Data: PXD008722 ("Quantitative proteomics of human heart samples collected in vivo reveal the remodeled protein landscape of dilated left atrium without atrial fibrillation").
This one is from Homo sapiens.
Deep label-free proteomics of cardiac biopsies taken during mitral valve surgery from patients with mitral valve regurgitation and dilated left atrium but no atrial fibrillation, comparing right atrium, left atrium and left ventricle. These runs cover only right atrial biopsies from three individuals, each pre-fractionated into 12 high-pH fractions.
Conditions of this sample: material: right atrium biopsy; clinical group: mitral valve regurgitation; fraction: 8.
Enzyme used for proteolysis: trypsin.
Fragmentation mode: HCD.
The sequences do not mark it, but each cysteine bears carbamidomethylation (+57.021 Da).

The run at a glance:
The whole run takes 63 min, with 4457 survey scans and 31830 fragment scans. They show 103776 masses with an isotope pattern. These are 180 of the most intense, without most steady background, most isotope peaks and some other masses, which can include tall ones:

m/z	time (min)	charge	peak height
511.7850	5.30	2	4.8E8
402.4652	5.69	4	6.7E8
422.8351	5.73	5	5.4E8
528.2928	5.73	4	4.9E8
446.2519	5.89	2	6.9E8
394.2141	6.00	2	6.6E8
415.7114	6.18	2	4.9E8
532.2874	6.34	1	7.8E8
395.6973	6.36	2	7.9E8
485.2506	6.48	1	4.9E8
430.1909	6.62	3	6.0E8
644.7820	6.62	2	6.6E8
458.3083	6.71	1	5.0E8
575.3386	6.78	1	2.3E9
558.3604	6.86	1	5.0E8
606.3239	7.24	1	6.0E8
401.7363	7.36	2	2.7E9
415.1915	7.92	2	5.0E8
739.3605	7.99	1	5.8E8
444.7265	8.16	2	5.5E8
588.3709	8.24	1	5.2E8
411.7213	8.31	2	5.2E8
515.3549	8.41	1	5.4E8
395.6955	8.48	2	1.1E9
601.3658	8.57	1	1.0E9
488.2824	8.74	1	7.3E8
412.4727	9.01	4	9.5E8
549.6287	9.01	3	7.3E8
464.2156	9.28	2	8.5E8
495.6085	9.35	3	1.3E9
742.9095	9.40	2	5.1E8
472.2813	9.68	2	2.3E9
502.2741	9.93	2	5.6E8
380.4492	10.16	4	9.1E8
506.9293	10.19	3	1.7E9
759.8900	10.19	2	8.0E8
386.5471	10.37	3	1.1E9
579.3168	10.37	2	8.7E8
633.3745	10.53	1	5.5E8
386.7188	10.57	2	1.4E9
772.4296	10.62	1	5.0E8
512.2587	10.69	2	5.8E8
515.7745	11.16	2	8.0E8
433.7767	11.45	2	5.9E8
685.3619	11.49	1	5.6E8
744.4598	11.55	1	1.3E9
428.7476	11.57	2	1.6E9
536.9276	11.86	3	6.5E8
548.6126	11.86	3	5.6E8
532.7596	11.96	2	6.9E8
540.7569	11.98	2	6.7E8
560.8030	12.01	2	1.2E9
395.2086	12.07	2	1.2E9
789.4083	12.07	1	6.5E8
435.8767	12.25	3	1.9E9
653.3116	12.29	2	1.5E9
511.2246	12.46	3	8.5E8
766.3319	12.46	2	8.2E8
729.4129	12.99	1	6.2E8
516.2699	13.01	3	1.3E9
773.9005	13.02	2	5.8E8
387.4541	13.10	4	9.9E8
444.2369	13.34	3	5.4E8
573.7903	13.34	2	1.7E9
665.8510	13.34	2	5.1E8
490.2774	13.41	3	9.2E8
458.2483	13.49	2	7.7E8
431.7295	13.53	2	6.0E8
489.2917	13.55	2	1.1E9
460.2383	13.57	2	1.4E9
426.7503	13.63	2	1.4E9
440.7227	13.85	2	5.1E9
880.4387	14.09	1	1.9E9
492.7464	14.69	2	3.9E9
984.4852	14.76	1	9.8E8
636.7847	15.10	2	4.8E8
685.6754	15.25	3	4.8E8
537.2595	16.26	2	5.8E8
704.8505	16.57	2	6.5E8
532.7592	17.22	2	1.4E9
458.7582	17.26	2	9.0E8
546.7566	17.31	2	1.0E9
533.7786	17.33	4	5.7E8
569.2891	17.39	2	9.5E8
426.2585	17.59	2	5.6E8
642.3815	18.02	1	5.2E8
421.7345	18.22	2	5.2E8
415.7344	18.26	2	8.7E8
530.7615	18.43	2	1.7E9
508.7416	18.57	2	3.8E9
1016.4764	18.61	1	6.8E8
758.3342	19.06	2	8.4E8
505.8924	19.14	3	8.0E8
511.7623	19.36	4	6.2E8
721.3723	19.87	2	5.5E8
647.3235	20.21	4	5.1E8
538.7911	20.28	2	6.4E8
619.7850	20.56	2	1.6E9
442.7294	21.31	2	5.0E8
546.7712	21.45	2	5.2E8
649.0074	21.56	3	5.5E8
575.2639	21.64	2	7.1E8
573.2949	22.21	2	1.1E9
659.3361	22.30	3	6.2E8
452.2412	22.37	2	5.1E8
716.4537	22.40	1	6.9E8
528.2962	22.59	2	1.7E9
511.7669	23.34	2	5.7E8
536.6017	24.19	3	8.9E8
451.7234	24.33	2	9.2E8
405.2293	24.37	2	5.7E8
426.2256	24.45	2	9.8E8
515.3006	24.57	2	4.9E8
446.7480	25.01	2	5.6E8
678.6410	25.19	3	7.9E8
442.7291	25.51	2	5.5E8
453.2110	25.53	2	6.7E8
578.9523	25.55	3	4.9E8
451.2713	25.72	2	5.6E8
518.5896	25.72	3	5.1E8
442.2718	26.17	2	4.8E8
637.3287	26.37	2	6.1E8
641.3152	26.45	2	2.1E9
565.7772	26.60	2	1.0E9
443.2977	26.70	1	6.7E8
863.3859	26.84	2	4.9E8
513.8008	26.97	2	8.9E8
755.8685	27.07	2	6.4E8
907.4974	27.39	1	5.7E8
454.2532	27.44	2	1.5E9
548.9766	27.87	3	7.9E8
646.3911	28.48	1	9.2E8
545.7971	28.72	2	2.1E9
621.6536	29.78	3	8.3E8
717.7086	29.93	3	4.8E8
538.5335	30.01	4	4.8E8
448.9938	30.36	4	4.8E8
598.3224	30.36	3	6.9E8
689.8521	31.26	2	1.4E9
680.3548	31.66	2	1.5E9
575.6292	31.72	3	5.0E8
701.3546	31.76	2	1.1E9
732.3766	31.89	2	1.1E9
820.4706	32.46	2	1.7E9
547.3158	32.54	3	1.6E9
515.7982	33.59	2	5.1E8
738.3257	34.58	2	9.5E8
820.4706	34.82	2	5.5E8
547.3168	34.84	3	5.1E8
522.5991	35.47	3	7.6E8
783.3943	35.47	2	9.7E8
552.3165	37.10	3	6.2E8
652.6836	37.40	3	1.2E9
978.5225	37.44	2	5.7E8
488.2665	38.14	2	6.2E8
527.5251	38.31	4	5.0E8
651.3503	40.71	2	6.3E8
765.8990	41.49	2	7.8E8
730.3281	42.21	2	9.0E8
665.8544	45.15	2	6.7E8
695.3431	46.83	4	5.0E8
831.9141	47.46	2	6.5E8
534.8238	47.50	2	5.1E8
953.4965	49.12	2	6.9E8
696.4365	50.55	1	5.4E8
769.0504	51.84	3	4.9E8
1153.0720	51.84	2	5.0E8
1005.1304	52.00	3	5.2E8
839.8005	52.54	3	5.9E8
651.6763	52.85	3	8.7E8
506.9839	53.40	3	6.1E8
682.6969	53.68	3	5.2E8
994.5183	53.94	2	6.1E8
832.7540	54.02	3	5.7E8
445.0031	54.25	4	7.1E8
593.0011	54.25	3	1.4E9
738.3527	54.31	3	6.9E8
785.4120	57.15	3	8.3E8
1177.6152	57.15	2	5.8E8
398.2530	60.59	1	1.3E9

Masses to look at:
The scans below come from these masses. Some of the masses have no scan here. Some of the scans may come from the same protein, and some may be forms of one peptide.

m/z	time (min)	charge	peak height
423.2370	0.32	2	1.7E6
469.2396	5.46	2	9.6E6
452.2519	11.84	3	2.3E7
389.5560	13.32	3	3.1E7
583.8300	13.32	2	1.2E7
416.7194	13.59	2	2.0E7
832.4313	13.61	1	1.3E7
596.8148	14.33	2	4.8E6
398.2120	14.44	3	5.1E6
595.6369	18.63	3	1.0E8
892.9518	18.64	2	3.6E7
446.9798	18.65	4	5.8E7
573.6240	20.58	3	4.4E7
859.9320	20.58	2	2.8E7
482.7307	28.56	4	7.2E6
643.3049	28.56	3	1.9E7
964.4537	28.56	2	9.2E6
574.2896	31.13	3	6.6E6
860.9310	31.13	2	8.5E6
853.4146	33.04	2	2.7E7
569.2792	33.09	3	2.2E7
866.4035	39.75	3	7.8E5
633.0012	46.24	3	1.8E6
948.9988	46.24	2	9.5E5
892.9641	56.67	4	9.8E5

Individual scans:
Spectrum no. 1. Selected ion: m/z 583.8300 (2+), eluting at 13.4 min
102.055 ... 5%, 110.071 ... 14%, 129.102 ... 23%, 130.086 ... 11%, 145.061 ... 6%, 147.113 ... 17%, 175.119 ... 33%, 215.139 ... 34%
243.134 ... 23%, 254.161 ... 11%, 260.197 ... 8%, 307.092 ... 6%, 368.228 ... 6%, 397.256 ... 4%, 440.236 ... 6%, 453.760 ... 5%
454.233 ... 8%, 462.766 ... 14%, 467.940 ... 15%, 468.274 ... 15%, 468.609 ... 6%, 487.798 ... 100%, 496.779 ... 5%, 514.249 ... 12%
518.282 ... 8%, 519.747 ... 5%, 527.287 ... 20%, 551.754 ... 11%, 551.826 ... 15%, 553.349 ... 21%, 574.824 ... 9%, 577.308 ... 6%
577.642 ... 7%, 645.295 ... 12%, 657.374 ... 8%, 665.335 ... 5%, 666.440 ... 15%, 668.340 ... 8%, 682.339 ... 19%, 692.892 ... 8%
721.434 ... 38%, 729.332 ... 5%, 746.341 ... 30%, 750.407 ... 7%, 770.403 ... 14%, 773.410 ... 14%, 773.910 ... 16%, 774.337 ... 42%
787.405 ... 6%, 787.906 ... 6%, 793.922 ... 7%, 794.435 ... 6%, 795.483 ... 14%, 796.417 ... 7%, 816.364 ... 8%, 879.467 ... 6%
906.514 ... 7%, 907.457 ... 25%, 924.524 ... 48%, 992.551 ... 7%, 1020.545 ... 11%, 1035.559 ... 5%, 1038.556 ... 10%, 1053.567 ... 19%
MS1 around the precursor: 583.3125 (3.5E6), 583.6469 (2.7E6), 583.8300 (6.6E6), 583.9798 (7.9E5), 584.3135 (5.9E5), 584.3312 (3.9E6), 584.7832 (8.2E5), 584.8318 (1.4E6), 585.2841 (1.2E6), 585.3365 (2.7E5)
Match: LEEEIRHLK
Match probability: 0.99
Source protein: Desmin (DES, P17661)
Fragment assignments:
m/z 924.524: y7
m/z 215.139: a2
m/z 907.457: b7
m/z 129.102: y1-H2O
m/z 243.134: b2
m/z 527.287: y8^2
m/z 1053.567: y8
m/z 147.113: y1
m/z 666.440: y5
m/z 770.403: b6
m/z 110.071: imm(H)
m/z 795.483: y6
m/z 462.766: y7^2
m/z 130.086: y1-NH3
m/z 1020.545: b8
m/z 574.824: p-H2O^2
m/z 454.233: b7^2
m/z 260.197: y2
m/z 518.282: y8-H2O^2
m/z 906.514: y7-H2O
m/z 992.551: a8
m/z 879.467: a7
m/z 453.760: y7-H2O^2
m/z 1035.559: y8-H2O
m/z 102.055: imm(E)
m/z 397.256: y3

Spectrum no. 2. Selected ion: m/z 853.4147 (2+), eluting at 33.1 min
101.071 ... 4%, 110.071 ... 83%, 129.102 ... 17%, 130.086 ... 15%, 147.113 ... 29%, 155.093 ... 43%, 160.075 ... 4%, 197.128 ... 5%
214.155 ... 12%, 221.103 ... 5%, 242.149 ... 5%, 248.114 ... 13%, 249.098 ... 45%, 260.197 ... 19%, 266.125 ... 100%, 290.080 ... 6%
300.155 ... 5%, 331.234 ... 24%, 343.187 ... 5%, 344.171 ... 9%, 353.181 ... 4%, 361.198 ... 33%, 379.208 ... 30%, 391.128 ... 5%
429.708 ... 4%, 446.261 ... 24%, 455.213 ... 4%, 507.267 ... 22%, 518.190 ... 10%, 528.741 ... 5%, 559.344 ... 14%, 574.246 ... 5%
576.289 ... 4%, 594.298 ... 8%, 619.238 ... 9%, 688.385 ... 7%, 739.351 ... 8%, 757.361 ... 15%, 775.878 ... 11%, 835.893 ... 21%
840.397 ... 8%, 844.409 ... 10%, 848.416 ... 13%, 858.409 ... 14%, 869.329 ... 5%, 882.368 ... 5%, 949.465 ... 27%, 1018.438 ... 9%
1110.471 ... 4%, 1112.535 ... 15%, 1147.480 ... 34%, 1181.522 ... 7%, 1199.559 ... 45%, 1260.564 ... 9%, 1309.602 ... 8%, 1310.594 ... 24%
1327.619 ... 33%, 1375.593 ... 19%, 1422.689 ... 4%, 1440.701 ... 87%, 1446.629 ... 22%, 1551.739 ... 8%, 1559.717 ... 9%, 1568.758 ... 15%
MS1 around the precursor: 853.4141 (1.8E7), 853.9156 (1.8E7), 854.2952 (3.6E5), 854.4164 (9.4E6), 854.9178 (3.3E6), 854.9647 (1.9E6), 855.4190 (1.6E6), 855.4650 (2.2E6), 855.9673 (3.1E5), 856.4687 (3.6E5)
Match: HQIQSYTCEIDALK
Match probability: 0.99
Source protein: Desmin (DES, P17661)
Fragment assignments:
m/z 266.125: b2
m/z 1440.701: y12
m/z 110.071: imm(H)
m/z 1199.559: y10
m/z 249.098: b2-NH3
m/z 1147.480: b9
m/z 1327.619: y11
m/z 361.198: b3-H2O
m/z 379.208: b3
m/z 147.113: y1
m/z 949.465: y8
m/z 331.234: y3
m/z 1310.594: y11-NH3
m/z 446.261: y4
m/z 1446.629: b12
m/z 507.267: b4
m/z 1375.593: b11
m/z 260.197: y2
m/z 129.102: y1-H2O
m/z 757.361: b6
m/z 1568.758: y13
m/z 130.086: y1-NH3
m/z 1112.535: y9
m/z 559.344: y5
m/z 858.409: b7
m/z 248.114: b2-H2O
m/z 848.416: y7
m/z 214.155: int QI-CO
m/z 775.878: y13-H2O^2
m/z 844.409: p-H2O^2
m/z 518.190: int CEID
m/z 1559.717: b13
m/z 1018.438: b8
m/z 1260.564: b10
m/z 1551.739: y13-NH3
m/z 1309.602: y11-H2O
m/z 840.397: b7-H2O
m/z 739.351: b6-H2O
m/z 594.298: b5
m/z 688.385: y6
m/z 290.080: int CE
m/z 391.128: int TCE
m/z 574.246: b9^2
m/z 300.155: int IDA
m/z 242.149: int QI
m/z 1422.689: y12-H2O
m/z 429.708: b7^2
m/z 101.071: imm(Q)
m/z 576.289: b5-H2O

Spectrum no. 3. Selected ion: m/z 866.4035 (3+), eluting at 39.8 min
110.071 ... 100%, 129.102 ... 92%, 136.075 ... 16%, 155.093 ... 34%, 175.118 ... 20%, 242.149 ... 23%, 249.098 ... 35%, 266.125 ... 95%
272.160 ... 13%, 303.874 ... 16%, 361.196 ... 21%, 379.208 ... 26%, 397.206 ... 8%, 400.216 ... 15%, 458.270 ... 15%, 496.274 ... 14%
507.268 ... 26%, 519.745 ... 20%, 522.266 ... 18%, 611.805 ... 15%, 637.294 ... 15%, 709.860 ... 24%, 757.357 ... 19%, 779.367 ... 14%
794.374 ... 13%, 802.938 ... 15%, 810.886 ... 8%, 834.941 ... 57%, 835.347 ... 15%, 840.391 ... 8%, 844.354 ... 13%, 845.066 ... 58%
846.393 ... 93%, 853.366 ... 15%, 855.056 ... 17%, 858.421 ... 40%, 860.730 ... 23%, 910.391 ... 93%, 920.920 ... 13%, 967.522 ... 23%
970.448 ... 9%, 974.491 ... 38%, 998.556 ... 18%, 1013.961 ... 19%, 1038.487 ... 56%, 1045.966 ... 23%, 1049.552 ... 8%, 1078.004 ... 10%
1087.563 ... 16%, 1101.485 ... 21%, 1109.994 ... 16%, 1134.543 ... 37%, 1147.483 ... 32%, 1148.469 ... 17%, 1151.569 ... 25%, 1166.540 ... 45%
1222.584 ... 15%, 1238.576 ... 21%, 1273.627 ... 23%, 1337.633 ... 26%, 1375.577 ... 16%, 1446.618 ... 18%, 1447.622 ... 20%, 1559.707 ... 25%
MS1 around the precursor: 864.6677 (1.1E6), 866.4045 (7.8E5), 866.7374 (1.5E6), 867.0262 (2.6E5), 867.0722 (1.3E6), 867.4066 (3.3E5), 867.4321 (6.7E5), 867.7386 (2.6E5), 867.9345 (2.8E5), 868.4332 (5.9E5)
Against scan 2, this peptide measures about 891.37 Da heavier. Shared peaks include that scan's b2, b3, b4, b6, b9, b11, b12 and b13. Shifted by that mass: scan 2's y1 to 1038.487 (y9 here), y2 to 1151.569 (y10 here), y4 to 1337.633 (y12 here).
Match: HQIQSYTCEIDALKGTN[+0.9840]DSLM[+15.9949]R
Match probability: 0.98
Source protein: Desmin (DES, P17661)
Fragment assignments:
m/z 110.071: imm(H)
m/z 266.125: b2
m/z 846.393: y8-CH4SO
m/z 910.391: y8
m/z 845.066: p-CH4SO^3
m/z 1038.487: y9
m/z 1166.540: y20^2
m/z 974.491: y9-CH4SO
m/z 1134.543: y10-NH3
m/z 249.098: b2-NH3
m/z 1147.483: b9
m/z 379.208: b3
m/z 507.268: b4
m/z 1337.633: y12
m/z 1559.707: b13
m/z 1151.569: y10
m/z 1273.627: y12-CH4SO
m/z 242.149: int QI
m/z 860.730: p-NH3^3
m/z 1045.966: y18^2
m/z 361.196: b3-H2O
m/z 1101.485: y19-NH3^2
m/z 1447.622: b12 iso1
m/z 175.118: y1
m/z 519.745: y9^2
m/z 757.357: b6
m/z 522.266: y4
m/z 1446.618: b12
m/z 136.075: imm(Y)
m/z 1087.563: y10-CH4SO
m/z 1109.994: y19^2
m/z 1375.577: b11
m/z 835.347: y7-H2O
m/z 458.270: y4-CH4SO
m/z 611.805: y11^2
m/z 853.366: y7
m/z 637.294: y5
m/z 920.920: y16^2
m/z 1078.004: y19-CH4SO^2
m/z 840.391: b7-H2O

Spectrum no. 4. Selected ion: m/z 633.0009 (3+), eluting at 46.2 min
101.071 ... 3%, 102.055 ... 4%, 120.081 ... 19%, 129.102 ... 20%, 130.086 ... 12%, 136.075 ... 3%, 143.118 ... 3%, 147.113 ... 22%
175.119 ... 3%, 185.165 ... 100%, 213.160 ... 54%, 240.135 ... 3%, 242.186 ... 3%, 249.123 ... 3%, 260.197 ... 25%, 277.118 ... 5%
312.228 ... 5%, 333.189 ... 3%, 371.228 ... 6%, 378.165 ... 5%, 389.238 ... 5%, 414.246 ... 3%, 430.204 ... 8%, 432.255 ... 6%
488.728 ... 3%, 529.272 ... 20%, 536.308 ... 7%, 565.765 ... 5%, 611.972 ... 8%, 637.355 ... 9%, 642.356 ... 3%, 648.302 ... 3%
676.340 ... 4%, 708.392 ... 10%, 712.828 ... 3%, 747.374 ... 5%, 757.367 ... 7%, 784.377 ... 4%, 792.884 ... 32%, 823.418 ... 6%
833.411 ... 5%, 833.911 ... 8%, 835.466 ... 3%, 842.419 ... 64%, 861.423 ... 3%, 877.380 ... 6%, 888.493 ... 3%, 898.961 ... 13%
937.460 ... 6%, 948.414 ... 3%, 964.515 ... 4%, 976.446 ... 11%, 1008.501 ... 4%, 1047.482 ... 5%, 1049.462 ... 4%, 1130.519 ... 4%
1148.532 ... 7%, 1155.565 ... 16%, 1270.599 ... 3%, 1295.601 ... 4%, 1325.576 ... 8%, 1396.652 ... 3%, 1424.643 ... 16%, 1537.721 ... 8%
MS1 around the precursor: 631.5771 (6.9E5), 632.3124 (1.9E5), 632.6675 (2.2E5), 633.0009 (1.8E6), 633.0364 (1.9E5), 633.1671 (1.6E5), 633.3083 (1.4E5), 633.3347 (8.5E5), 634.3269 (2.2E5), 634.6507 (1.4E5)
Match: VLVASRN[+0.9840]FANDATFEIK selected as M+1
Match probability: 0.90
Source protein: Pyruvate dehydrogenase E1 component subunit alpha, somatic form, mitochondrial (PDHA1, P08559)
Fragment assignments:
m/z 185.165: a2
m/z 842.419: y15^2
m/z 213.160: b2
m/z 792.884: y14^2
m/z 260.197: y2
m/z 147.113: y1
m/z 129.102: y1-H2O
m/z 120.081: imm(F)
m/z 1155.565: y10
m/z 898.961: y16^2
m/z 130.086: y1-NH3
m/z 708.392: y6
m/z 637.355: y5
m/z 430.204: int ASRN[+0.9840]
m/z 833.911: y15-NH3^2
m/z 757.367: y13^2
m/z 536.308: y4
m/z 823.418: y7
m/z 937.460: y8
m/z 371.228: y3-H2O
m/z 389.238: y3
m/z 277.118: int FE
m/z 312.228: b3
m/z 378.165: int TFE
m/z 833.411: y15-H2O^2
m/z 102.055: imm(E)
m/z 784.377: y14-NH3^2
m/z 1008.501: y9
m/z 249.123: int TF
m/z 242.186: y2-H2O
m/z 414.246: int VASR
m/z 1270.599: y11
m/z 888.493: b8

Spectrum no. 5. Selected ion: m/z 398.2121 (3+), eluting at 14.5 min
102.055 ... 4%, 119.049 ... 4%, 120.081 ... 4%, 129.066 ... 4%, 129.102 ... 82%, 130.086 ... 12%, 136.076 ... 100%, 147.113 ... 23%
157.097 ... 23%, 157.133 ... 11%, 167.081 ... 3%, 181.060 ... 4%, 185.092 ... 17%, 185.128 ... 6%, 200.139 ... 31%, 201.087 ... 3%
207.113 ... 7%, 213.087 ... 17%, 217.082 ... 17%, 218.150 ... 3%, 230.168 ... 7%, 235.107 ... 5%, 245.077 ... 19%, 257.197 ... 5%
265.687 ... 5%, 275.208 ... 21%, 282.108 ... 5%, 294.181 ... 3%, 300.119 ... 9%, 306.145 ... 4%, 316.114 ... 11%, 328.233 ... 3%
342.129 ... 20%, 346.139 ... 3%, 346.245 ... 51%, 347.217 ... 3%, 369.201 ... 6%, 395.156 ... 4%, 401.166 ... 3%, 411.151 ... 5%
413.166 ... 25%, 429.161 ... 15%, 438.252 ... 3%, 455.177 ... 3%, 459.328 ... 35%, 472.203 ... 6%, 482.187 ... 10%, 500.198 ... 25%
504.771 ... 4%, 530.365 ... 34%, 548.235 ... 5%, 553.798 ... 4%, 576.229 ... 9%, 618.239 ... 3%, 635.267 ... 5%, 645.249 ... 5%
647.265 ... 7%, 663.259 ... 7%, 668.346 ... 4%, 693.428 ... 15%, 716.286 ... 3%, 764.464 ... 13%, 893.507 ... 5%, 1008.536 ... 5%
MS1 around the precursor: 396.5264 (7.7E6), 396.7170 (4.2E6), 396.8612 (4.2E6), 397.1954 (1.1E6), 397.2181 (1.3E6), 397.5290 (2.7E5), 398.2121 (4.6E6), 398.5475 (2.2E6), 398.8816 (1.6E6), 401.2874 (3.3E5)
Match: SPDEAYAIAKK
Match probability: 0.98
Source protein: Succinate--CoA ligase [ADP-forming] subunit beta, mitochondrial (SUCLA2, Q9P2R7)
Fragment assignments:
m/z 136.076: imm(Y)
m/z 129.102: y1-H2O
m/z 346.245: y3
m/z 459.328: y4
m/z 530.365: y5
m/z 200.139: int AK
m/z 413.166: int PDEA
m/z 500.198: b5
m/z 147.113: y1
m/z 157.097: a2
m/z 275.208: y2
m/z 342.129: int PDE
m/z 245.077: int DE
m/z 213.087: int PD
m/z 217.082: int DE-CO
m/z 185.092: b2
m/z 693.428: y6
m/z 429.161: b4
m/z 764.464: y7
m/z 130.086: y1-NH3
m/z 316.114: int DEA
m/z 157.133: int AI-CO
m/z 482.187: b5-H2O
m/z 300.119: b3
m/z 576.229: int PDEAY
m/z 647.265: int PDEAYA
m/z 230.168: y4^2
m/z 663.259: b6
m/z 207.113: int AY-CO
m/z 185.128: int AI
m/z 472.203: a5
m/z 369.201: y10^3
m/z 1008.536: y9
m/z 635.267: a6
m/z 265.687: y5^2
m/z 645.249: b6-H2O
m/z 235.107: int AY
m/z 411.151: b4-H2O
m/z 257.197: y2-H2O
m/z 282.108: b3-H2O
m/z 893.507: y8
m/z 306.145: int AYA
m/z 504.771: y9^2
m/z 102.055: imm(E)
m/z 716.286: b7-H2O
m/z 438.252: y8-H2O^2
m/z 328.233: y3-H2O
m/z 201.087: int EA
m/z 347.217: y6^2
m/z 401.166: a4
m/z 167.081: b2-H2O

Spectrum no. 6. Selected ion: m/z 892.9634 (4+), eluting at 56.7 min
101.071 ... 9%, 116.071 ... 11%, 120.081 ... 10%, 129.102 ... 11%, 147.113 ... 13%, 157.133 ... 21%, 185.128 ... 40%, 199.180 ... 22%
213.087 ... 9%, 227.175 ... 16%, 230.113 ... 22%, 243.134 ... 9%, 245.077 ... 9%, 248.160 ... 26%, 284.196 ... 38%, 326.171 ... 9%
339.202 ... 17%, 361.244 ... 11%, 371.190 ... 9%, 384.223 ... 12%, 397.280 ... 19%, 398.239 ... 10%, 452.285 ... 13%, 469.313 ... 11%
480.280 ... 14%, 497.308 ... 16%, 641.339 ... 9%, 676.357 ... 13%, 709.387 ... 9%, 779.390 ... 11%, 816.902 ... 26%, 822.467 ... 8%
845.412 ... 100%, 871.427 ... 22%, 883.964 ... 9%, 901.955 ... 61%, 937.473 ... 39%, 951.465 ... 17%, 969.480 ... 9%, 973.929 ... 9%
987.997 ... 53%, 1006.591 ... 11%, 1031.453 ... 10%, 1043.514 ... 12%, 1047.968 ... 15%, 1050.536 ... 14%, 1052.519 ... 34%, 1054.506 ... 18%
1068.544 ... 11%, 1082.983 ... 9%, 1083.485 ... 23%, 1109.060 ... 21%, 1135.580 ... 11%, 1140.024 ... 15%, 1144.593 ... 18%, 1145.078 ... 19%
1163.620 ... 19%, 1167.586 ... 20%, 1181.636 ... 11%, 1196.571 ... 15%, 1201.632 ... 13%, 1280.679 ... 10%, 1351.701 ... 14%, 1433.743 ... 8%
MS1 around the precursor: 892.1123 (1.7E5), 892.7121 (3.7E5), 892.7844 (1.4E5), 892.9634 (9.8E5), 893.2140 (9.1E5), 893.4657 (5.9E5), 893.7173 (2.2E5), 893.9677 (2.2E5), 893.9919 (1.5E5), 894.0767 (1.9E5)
Match: EDTPIQLQELLALETALGGQCVDRQEVAEITK selected as M+1
Match probability: 0.90
Source protein: Telethonin (TCAP, O15273)
Fragment assignments:
m/z 845.412: y15^2
m/z 901.955: y16^2
m/z 987.997: y18^2
m/z 185.128: int LA
m/z 937.473: y17^2
m/z 1052.519: y19^2
m/z 816.902: y14^2
m/z 248.160: y2
m/z 199.180: int LL-CO
m/z 157.133: int LA-CO
m/z 1109.060: y20^2
m/z 1167.586: b10
m/z 1054.506: b9
m/z 339.202: int PIQ
m/z 227.175: int LL
m/z 1351.701: b12
m/z 147.113: y1
m/z 452.285: int PIQL
m/z 1043.514: y19-H2O^2
m/z 129.102: y1-H2O
m/z 779.390: b7-H2O
m/z 361.244: y3
m/z 116.071: y2-NH3^2
m/z 1135.580: y21-H2O^2
m/z 1280.679: b11
m/z 371.190: int LQE
m/z 101.071: imm(Q)
m/z 709.387: int PIQLQE
m/z 243.134: int EL
m/z 245.077: b2
m/z 1433.743: y26-H2O^2

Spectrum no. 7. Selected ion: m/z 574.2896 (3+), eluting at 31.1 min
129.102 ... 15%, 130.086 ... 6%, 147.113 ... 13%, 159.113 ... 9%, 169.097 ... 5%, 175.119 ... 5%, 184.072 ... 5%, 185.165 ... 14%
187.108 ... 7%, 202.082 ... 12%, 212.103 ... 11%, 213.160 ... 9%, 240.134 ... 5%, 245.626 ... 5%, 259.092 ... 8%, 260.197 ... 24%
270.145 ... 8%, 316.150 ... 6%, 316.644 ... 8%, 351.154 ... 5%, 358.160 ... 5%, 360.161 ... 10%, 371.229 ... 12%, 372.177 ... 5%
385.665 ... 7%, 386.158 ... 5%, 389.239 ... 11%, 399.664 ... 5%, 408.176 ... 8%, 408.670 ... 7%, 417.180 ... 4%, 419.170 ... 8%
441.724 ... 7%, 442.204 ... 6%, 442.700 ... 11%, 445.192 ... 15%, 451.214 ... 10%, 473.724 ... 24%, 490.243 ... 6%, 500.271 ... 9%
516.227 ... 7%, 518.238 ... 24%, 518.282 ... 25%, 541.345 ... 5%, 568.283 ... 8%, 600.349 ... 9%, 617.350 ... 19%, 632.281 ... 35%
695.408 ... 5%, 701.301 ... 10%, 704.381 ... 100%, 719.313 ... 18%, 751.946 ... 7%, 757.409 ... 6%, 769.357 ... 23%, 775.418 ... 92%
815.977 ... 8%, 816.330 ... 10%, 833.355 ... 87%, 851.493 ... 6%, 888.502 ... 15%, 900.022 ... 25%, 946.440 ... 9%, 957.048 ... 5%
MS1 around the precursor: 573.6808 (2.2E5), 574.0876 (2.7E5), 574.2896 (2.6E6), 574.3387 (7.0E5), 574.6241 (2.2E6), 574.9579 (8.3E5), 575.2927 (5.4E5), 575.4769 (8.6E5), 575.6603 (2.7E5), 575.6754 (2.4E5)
Match: DRM[+15.9949]VNSNLASVEELK
Match probability: 0.99
Source protein: Pyruvate dehydrogenase E1 component subunit alpha, somatic form, mitochondrial (PDHA1, P08559)
Fragment assignments:
m/z 704.381: y6
m/z 775.418: y7
m/z 833.355: b7
m/z 632.281: b5
m/z 518.282: y4
m/z 518.238: b4
m/z 473.724: b8^2
m/z 260.197: y2
m/z 769.357: b7-CH4SO
m/z 617.350: y5
m/z 719.313: b6
m/z 129.102: y1-H2O
m/z 888.502: y8
m/z 445.192: int SVEE
m/z 147.113: y1
m/z 202.082: int NS
m/z 371.229: y3-H2O
m/z 389.239: y3
m/z 816.330: b7-NH3
m/z 701.301: b6-H2O
m/z 360.161: b6^2
m/z 500.271: y4-H2O
m/z 159.113: int SV-CO
m/z 946.440: b8
m/z 316.644: b5^2
m/z 259.092: int EE
m/z 568.283: p-H2O^3
m/z 419.170: b3
m/z 408.176: b7-H2O^2
m/z 408.670: b7-NH3^2
m/z 187.108: int SV
m/z 130.086: y1-NH3
m/z 490.243: a4
m/z 316.150: int SVE
m/z 757.409: y7-H2O
m/z 358.160: int VEE
m/z 184.072: int NS-H2O
m/z 169.097: int SV-H2O
m/z 372.177: int EEL
m/z 351.154: b6-H2O^2
m/z 417.180: b7^2

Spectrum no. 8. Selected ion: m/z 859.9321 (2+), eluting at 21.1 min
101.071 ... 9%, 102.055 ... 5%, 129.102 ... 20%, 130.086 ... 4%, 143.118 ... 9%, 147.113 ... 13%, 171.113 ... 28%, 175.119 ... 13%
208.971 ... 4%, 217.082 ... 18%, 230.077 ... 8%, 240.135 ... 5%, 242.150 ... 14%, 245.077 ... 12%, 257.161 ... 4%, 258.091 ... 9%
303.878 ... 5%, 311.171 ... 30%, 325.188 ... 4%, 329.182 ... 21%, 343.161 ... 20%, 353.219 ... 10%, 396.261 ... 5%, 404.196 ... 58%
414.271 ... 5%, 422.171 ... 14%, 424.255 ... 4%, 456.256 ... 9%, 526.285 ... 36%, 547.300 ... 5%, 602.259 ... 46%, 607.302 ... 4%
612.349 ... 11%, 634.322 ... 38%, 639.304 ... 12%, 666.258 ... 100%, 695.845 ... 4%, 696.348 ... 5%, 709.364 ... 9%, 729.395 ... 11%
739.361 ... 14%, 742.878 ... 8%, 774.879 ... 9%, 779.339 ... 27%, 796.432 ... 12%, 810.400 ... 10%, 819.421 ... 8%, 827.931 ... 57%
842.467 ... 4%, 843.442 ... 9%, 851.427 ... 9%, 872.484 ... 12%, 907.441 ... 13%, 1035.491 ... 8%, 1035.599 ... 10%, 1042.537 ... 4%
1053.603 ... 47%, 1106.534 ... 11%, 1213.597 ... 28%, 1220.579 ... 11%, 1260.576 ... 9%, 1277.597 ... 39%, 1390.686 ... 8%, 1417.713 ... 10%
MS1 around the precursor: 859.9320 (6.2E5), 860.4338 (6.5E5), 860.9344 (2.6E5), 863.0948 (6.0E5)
Match: VAASIGNAQKLPM[+15.9949]CDK
Match probability: 0.99
Source protein: PDZ and LIM domain protein 1 (PDLIM1, O00151)
Fragment assignments:
m/z 666.258: y5
m/z 827.931: p-CH4SO^2
m/z 1053.603: b11
m/z 602.259: y5-CH4SO
m/z 1277.597: y11
m/z 311.171: b4-H2O
m/z 1213.597: y11-CH4SO
m/z 171.113: b2
m/z 779.339: y6
m/z 329.182: b4
m/z 129.102: y1-H2O
m/z 242.150: b3
m/z 422.171: y3
m/z 739.361: y13^2
m/z 147.113: y1
m/z 907.441: y7
m/z 639.304: y11^2
m/z 1106.534: y9
m/z 1220.579: y10
m/z 1035.599: b11-H2O
m/z 810.400: y15^2
m/z 143.118: a2
m/z 774.879: y14^2
m/z 101.071: imm(Q)
m/z 843.442: y7-CH4SO
m/z 1260.576: y11-NH3
m/z 1035.491: y8
m/z 1390.686: y12
m/z 742.878: y14-CH4SO^2
m/z 696.348: y12^2 iso1
m/z 257.161: int QK
m/z 424.255: b5-H2O
m/z 1042.537: y9-CH4SO
m/z 607.302: y11-CH4SO^2
m/z 130.086: y1-NH3
m/z 695.845: y12^2

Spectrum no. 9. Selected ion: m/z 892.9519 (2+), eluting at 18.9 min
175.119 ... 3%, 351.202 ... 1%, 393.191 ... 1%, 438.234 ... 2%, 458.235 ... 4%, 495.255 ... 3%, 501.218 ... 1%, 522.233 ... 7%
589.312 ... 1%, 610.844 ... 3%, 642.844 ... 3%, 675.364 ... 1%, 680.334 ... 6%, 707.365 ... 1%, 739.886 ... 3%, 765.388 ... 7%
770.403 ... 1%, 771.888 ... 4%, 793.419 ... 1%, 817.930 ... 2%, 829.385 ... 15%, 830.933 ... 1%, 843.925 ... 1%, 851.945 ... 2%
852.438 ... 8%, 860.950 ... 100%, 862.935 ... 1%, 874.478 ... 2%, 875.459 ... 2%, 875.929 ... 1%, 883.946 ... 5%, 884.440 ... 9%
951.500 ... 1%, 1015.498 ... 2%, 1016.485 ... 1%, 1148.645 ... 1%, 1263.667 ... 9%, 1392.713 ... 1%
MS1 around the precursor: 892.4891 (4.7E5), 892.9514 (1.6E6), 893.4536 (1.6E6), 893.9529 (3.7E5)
Relative to scan 1, the neutral mass is about 618.24 Da heavier. The peaks in common include scan 1's b6. Moved by the same mass, divided by the ion's charge: scan 1's y3 to 1015.498 (y8 here), y7^2 to 771.888 (y12^2 here).
Match: LEEEIRHLKDEM[+15.9949]AR
Match probability: 0.99
Source protein: Desmin (DES, P17661)
Fragment assignments:
m/z 860.950: p-CH4SO^2
m/z 1263.667: b10
m/z 884.440: p-NH3^2
m/z 522.233: y4
m/z 883.946: p-H2O^2
m/z 458.235: y4-CH4SO
m/z 771.888: y12^2
m/z 642.844: y10^2
m/z 610.844: y10-CH4SO^2
m/z 739.886: y12-CH4SO^2
m/z 175.119: y1
m/z 1015.498: y8
m/z 770.403: b6
m/z 675.364: y11-CH4SO^2
m/z 707.365: y11^2
m/z 1392.713: b11
m/z 1148.645: b9
m/z 393.191: y3
m/z 501.218: b4
m/z 951.500: y8-CH4SO

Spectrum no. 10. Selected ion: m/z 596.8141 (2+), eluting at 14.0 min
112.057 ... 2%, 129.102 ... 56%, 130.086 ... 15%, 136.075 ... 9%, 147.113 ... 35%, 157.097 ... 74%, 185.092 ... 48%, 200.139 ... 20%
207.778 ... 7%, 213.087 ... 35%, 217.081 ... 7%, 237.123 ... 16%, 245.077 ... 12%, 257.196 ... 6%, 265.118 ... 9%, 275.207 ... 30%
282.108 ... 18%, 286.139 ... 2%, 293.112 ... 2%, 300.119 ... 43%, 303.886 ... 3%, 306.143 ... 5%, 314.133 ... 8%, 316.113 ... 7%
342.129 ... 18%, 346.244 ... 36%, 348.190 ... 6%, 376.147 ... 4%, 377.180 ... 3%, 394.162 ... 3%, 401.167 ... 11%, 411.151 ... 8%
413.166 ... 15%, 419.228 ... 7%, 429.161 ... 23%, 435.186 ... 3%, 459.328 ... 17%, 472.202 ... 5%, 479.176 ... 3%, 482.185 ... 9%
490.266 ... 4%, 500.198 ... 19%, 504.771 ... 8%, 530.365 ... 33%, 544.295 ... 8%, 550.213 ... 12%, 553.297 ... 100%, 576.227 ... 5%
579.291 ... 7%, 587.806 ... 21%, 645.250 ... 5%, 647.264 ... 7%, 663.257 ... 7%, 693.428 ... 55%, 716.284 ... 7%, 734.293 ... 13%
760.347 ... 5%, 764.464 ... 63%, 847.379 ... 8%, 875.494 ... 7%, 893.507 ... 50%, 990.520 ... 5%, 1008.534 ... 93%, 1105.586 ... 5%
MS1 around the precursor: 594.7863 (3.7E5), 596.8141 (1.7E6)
Same neutral mass as scan 5, in a different charge state. Recurring here: scan 5's y3, y4, y5, y6, y7, y8, y9 and y9^2.
Match: SPDEAYAIAKK
Match probability: 0.99
Source protein: Succinate--CoA ligase [ADP-forming] subunit beta, mitochondrial (SUCLA2, Q9P2R7)
Fragment assignments:
m/z 553.297: y10^2
m/z 1008.534: y9
m/z 157.097: a2
m/z 764.464: y7
m/z 129.102: y1-H2O
m/z 693.428: y6
m/z 893.507: y8
m/z 185.092: b2
m/z 300.119: b3
m/z 346.244: y3
m/z 147.113: y1
m/z 213.087: int PD
m/z 530.365: y5
m/z 275.207: y2
m/z 429.161: b4
m/z 587.806: p-H2O^2
m/z 200.139: int AK
m/z 500.198: b5
m/z 342.129: int PDE
m/z 282.108: b3-H2O
m/z 459.328: y4
m/z 413.166: int PDEA
m/z 130.086: y1-NH3
m/z 734.293: b7
m/z 245.077: int DE
m/z 401.167: a4
m/z 136.075: imm(Y)
m/z 482.185: b5-H2O
m/z 411.151: b4-H2O
m/z 504.771: y9^2
m/z 544.295: y10-H2O^2
m/z 847.379: b8
m/z 217.081: int DE-CO
m/z 647.264: int PDEAYA
m/z 316.113: int DEA
m/z 663.257: b6
m/z 875.494: y8-H2O
m/z 419.228: int AYAI
m/z 716.284: b7-H2O
m/z 348.190: int YAI
m/z 257.196: y2-H2O
m/z 472.202: a5
m/z 576.227: int PDEAY
m/z 645.250: b6-H2O
m/z 990.520: y9-H2O
m/z 306.143: int AYA
m/z 1105.586: y10
m/z 435.186: int EAYA
m/z 479.176: int DEAY

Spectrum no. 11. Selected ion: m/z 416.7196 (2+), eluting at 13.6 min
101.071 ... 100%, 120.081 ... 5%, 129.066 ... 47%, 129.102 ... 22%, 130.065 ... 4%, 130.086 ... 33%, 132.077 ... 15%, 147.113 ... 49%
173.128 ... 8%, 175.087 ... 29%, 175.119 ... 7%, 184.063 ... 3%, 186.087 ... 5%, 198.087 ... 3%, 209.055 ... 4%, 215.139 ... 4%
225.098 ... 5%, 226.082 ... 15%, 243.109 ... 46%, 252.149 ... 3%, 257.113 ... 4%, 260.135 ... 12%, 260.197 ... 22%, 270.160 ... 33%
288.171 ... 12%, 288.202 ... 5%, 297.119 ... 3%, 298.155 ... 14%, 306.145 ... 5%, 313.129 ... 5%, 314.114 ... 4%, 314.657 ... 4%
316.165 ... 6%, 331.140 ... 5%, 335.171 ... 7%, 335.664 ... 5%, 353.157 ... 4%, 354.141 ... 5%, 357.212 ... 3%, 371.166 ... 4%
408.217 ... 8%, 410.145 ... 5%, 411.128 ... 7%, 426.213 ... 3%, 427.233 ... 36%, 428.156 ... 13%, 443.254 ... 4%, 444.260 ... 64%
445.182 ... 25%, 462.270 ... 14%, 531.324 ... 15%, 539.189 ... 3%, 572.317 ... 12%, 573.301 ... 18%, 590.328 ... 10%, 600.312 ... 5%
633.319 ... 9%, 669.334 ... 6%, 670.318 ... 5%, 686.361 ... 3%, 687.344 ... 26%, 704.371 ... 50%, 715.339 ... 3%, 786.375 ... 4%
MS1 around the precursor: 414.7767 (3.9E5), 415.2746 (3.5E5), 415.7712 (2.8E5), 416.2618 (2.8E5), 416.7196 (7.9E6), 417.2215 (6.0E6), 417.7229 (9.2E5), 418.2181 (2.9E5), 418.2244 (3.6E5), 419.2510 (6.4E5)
Match: GANQW[+15.9949]IK
Match probability: 0.90
Source protein: Pyruvate dehydrogenase E1 component subunit alpha, somatic form, mitochondrial (PDHA1, P08559)
Fragment assignments:
m/z 101.071: a2
m/z 444.260: y3-H2O
m/z 704.371: y5
m/z 147.113: y1
m/z 129.066: b2
m/z 243.109: b3
m/z 130.086: y1-NH3
m/z 687.344: y5-NH3
m/z 445.182: int NQW[+15.9949]
m/z 129.102: y1-H2O
m/z 260.197: y2
m/z 573.301: y4-NH3
m/z 226.082: b3-NH3
m/z 462.270: y3
m/z 572.317: y4-H2O
m/z 288.171: int W[+15.9949]I-CO
m/z 590.328: y4
m/z 316.165: int W[+15.9949]I
m/z 225.098: b3-H2O
m/z 354.141: b4-NH3
m/z 186.087: int AN
m/z 331.140: int QW[+15.9949]
m/z 371.166: b4
m/z 353.157: b4-H2O

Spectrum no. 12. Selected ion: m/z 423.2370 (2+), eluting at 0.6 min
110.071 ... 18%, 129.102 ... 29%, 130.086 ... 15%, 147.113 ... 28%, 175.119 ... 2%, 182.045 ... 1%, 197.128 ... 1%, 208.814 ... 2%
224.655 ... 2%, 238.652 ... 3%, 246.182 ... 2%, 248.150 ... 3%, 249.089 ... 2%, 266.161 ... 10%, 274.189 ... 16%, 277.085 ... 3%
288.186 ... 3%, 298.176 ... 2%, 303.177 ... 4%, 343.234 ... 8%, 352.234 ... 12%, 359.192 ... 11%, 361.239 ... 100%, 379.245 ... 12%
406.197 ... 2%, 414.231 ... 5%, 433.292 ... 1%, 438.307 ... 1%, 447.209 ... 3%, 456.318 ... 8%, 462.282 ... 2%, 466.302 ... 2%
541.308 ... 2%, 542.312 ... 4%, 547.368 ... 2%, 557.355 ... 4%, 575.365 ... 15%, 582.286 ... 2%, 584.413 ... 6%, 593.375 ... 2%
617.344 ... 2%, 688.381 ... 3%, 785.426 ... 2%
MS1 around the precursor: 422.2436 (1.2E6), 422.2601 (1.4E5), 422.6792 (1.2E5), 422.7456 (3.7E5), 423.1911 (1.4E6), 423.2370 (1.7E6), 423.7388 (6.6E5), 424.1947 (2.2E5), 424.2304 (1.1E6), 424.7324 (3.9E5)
Match: unidentified

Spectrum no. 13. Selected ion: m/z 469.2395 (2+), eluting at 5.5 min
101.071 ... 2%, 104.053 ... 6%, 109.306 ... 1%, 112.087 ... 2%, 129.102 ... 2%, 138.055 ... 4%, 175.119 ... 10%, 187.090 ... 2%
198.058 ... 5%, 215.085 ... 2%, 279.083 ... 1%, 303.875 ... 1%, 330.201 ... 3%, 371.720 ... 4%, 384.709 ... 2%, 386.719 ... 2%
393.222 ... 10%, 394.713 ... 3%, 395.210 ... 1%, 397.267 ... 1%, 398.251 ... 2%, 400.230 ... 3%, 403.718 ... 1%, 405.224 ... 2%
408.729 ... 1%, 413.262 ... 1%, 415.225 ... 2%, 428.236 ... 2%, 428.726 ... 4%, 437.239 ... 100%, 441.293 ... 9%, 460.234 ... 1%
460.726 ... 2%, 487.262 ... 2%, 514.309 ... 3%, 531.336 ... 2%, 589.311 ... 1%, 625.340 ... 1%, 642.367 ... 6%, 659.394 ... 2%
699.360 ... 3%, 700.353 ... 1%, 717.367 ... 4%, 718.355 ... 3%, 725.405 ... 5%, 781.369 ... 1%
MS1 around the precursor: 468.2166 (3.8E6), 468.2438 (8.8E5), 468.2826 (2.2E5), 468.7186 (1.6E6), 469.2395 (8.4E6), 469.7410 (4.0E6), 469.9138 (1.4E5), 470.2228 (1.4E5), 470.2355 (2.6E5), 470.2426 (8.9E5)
Match: MM[+15.9949]QTVRR
Match probability: 0.85
Close rivals: M[+15.9949]MQTVRR, 0.10
Localization is not certain.
Source protein: Pyruvate dehydrogenase E1 component subunit alpha, somatic form, mitochondrial (PDHA1, P08559)
Fragment assignments, assuming the first:
m/z 437.239: p-CH4SO^2
m/z 175.119: y1
m/z 104.053: imm(M)
m/z 642.367: y5-NH3
m/z 371.720: y6-CH4SO^2
m/z 514.309: y4-NH3
m/z 699.360: b6-CH4SO
m/z 394.713: y6-H2O^2
m/z 330.201: y5^2
m/z 215.085: b2-CH4SO
m/z 112.087: imm(R-NH3)
m/z 659.394: y5
m/z 460.726: p-NH3^2
m/z 531.336: y4
m/z 101.071: imm(Q)
m/z 279.083: b2
m/z 460.234: p-H2O^2
m/z 395.210: y6-NH3^2
m/z 403.718: y6^2
m/z 413.262: y3-NH3

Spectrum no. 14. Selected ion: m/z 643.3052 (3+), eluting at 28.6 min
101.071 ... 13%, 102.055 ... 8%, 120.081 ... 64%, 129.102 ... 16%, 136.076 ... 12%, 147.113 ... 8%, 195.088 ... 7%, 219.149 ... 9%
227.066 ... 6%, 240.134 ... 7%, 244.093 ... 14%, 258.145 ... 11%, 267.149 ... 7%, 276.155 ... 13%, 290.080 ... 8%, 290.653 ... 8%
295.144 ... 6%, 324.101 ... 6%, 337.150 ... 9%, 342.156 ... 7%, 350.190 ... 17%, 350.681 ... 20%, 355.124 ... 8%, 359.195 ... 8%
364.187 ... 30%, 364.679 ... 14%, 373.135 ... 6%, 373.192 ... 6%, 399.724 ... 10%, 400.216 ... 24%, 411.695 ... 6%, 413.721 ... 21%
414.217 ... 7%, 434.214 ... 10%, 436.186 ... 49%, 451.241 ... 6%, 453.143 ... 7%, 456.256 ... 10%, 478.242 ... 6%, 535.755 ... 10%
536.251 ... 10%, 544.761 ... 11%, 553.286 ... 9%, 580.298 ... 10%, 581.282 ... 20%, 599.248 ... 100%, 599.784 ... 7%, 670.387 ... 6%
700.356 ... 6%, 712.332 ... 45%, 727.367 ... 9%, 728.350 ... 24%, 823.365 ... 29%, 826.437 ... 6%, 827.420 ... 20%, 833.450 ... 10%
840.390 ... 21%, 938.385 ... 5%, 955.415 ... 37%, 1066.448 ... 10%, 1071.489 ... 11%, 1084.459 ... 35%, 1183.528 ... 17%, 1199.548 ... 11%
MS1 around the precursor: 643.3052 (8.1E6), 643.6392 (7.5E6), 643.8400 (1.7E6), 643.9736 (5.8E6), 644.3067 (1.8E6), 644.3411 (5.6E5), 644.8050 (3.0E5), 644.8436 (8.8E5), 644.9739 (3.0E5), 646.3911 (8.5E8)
Match: QKGHFFVEDQIYCEK
Match probability: 0.99
Source protein: PDZ and LIM domain protein 1 (PDLIM1, O00151)
Fragment assignments:
m/z 599.248: y4
m/z 120.081: b2-H2O^2
m/z 436.186: y3
m/z 712.332: y5
m/z 955.415: y7
m/z 1084.459: y8
m/z 364.187: b6-H2O^2
m/z 823.365: y6-NH3
m/z 728.350: b6-NH3
m/z 413.721: b7-H2O^2
m/z 840.390: y6
m/z 581.282: b5-NH3
m/z 827.420: b7-NH3
m/z 1183.528: y9
m/z 129.102: y1-H2O
m/z 244.093: int DQ
m/z 364.679: b6-NH3^2
m/z 276.155: y2
m/z 101.071: a1
m/z 136.076: imm(Y)
m/z 544.761: b9^2
m/z 258.145: y2-H2O
m/z 1199.548: b10-NH3
m/z 1071.489: b9-NH3
m/z 536.251: b9-NH3^2
m/z 1066.448: y8-H2O
m/z 580.298: b5-H2O
m/z 434.214: b4-NH3
m/z 535.755: b9-H2O^2
m/z 727.367: b6-H2O
m/z 147.113: y1
m/z 290.653: b5-H2O^2
m/z 290.080: int CE
m/z 355.124: int EDQ-H2O
m/z 102.055: imm(E)
m/z 599.784: b10-H2O^2
m/z 195.088: int GH
m/z 414.217: b7-NH3^2
m/z 342.156: int GHF
m/z 240.134: b2-NH3
m/z 453.143: int YCE
m/z 267.149: int FF-CO
m/z 826.437: b7-H2O
m/z 373.135: int EDQ
m/z 373.192: b6^2
m/z 324.101: int YC
m/z 478.242: b8-H2O^2
m/z 295.144: int FF
m/z 411.695: y6-H2O^2
m/z 451.241: b4
m/z 938.385: y7-NH3

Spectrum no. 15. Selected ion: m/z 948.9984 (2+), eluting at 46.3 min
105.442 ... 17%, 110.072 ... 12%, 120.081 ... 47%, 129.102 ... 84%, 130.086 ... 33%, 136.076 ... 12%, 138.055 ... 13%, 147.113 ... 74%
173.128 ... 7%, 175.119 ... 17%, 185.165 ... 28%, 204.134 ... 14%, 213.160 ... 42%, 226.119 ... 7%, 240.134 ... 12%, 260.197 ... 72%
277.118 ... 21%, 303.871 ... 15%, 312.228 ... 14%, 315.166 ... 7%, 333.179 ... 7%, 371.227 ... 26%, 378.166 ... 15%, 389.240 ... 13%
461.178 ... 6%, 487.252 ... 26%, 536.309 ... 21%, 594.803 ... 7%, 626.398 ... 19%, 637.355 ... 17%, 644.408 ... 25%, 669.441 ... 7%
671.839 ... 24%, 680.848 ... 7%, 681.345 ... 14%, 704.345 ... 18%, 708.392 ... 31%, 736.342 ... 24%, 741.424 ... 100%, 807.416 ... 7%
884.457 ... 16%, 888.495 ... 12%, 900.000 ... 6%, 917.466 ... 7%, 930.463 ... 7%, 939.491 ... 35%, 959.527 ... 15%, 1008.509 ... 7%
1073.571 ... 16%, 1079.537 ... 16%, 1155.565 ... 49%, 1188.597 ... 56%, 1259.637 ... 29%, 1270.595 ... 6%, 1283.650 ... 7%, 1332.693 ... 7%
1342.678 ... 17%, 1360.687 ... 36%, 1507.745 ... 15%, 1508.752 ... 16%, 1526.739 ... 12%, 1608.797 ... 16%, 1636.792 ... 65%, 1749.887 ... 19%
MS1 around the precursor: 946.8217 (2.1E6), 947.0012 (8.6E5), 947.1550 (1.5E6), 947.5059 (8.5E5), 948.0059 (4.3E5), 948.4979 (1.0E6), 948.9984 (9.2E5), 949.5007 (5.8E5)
Match: VLVASRN[+0.9840]FANDATFEIK selected as M+1
Match probability: 0.90
Source protein: Pyruvate dehydrogenase E1 component subunit alpha, somatic form, mitochondrial (PDHA1, P08559)
Fragment assignments:
m/z 741.424: b7
m/z 129.102: y1-H2O
m/z 147.113: y1
m/z 260.197: y2
m/z 1636.792: b15
m/z 1188.597: b11
m/z 1155.565: y10
m/z 120.081: imm(F)
m/z 213.160: b2
m/z 1360.687: b13
m/z 939.491: p-H2O^2
m/z 130.086: y1-NH3
m/z 708.392: y6
m/z 1259.637: b12
m/z 185.165: a2
m/z 371.227: y3-H2O
m/z 671.839: b13-H2O^2
m/z 536.309: y4
m/z 277.118: int FE
m/z 1749.887: b16
m/z 626.398: b6
m/z 1342.678: b13-H2O
m/z 637.355: y5
m/z 1508.752: b14 iso1
m/z 1608.797: a15
m/z 1073.571: b10
m/z 959.527: b9
m/z 1507.745: b14
m/z 378.166: int TFE
m/z 681.345: b13^2 iso1
m/z 312.228: b3
m/z 389.240: y3
m/z 888.495: b8
m/z 1008.509: y9
m/z 594.803: b11^2
m/z 1332.693: a13
m/z 680.848: b13^2
m/z 1270.595: y11

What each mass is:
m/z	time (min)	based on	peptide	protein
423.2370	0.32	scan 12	no label	-
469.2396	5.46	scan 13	MM[+15.9949]QTVRR (site uncertain)	PDHA1
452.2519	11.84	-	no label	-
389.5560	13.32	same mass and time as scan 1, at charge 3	LEEEIRHLK	DES
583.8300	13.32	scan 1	LEEEIRHLK	DES
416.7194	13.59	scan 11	GANQW[+15.9949]IK	PDHA1
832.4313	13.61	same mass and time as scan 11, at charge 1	GANQW[+15.9949]IK	PDHA1
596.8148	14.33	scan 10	SPDEAYAIAKK	SUCLA2
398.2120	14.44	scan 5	SPDEAYAIAKK	SUCLA2
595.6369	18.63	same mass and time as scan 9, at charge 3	LEEEIRHLKDEM[+15.9949]AR	DES
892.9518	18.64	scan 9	LEEEIRHLKDEM[+15.9949]AR	DES
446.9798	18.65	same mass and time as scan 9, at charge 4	LEEEIRHLKDEM[+15.9949]AR	DES
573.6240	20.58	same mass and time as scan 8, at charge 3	VAASIGNAQKLPM[+15.9949]CDK	PDLIM1
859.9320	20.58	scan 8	VAASIGNAQKLPM[+15.9949]CDK	PDLIM1
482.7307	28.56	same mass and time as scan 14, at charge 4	QKGHFFVEDQIYCEK	PDLIM1
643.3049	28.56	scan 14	QKGHFFVEDQIYCEK	PDLIM1
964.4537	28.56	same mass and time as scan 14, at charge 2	QKGHFFVEDQIYCEK	PDLIM1
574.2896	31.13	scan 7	DRM[+15.9949]VNSNLASVEELK	PDHA1
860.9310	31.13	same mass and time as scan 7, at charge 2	DRM[+15.9949]VNSNLASVEELK	PDHA1
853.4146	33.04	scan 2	HQIQSYTCEIDALK	DES
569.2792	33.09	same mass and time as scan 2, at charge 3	HQIQSYTCEIDALK	DES
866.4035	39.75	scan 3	HQIQSYTCEIDALKGTN[+0.9840]DSLM[+15.9949]R	DES
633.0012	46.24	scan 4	VLVASRN[+0.9840]FANDATFEIK selected as M+1	PDHA1
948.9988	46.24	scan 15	VLVASRN[+0.9840]FANDATFEIK selected as M+1	PDHA1
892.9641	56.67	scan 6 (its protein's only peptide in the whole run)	EDTPIQLQELLALETALGGQCVDRQEVAEITK selected as M+1	TCAP (rests on one peptide)

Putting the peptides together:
- Scans 1, 2, 3 and 9: 4 peptides of Desmin (DES, P17661). These scans cover residues 326-347 and 370-383 of its 470 residues.
- Scans 4, 7, 11, 13 and 15: 4 peptides of Pyruvate dehydrogenase E1 component subunit alpha, somatic form, mitochondrial (PDHA1, P08559). These scans cover residues 23-39, 67-73, 322-336 and 379-385 of its 390 residues.
- Scans 8 and 14: 2 peptides of PDZ and LIM domain protein 1 (PDLIM1, O00151). These scans cover residues 247-262 and 295-309 of its 329 residues.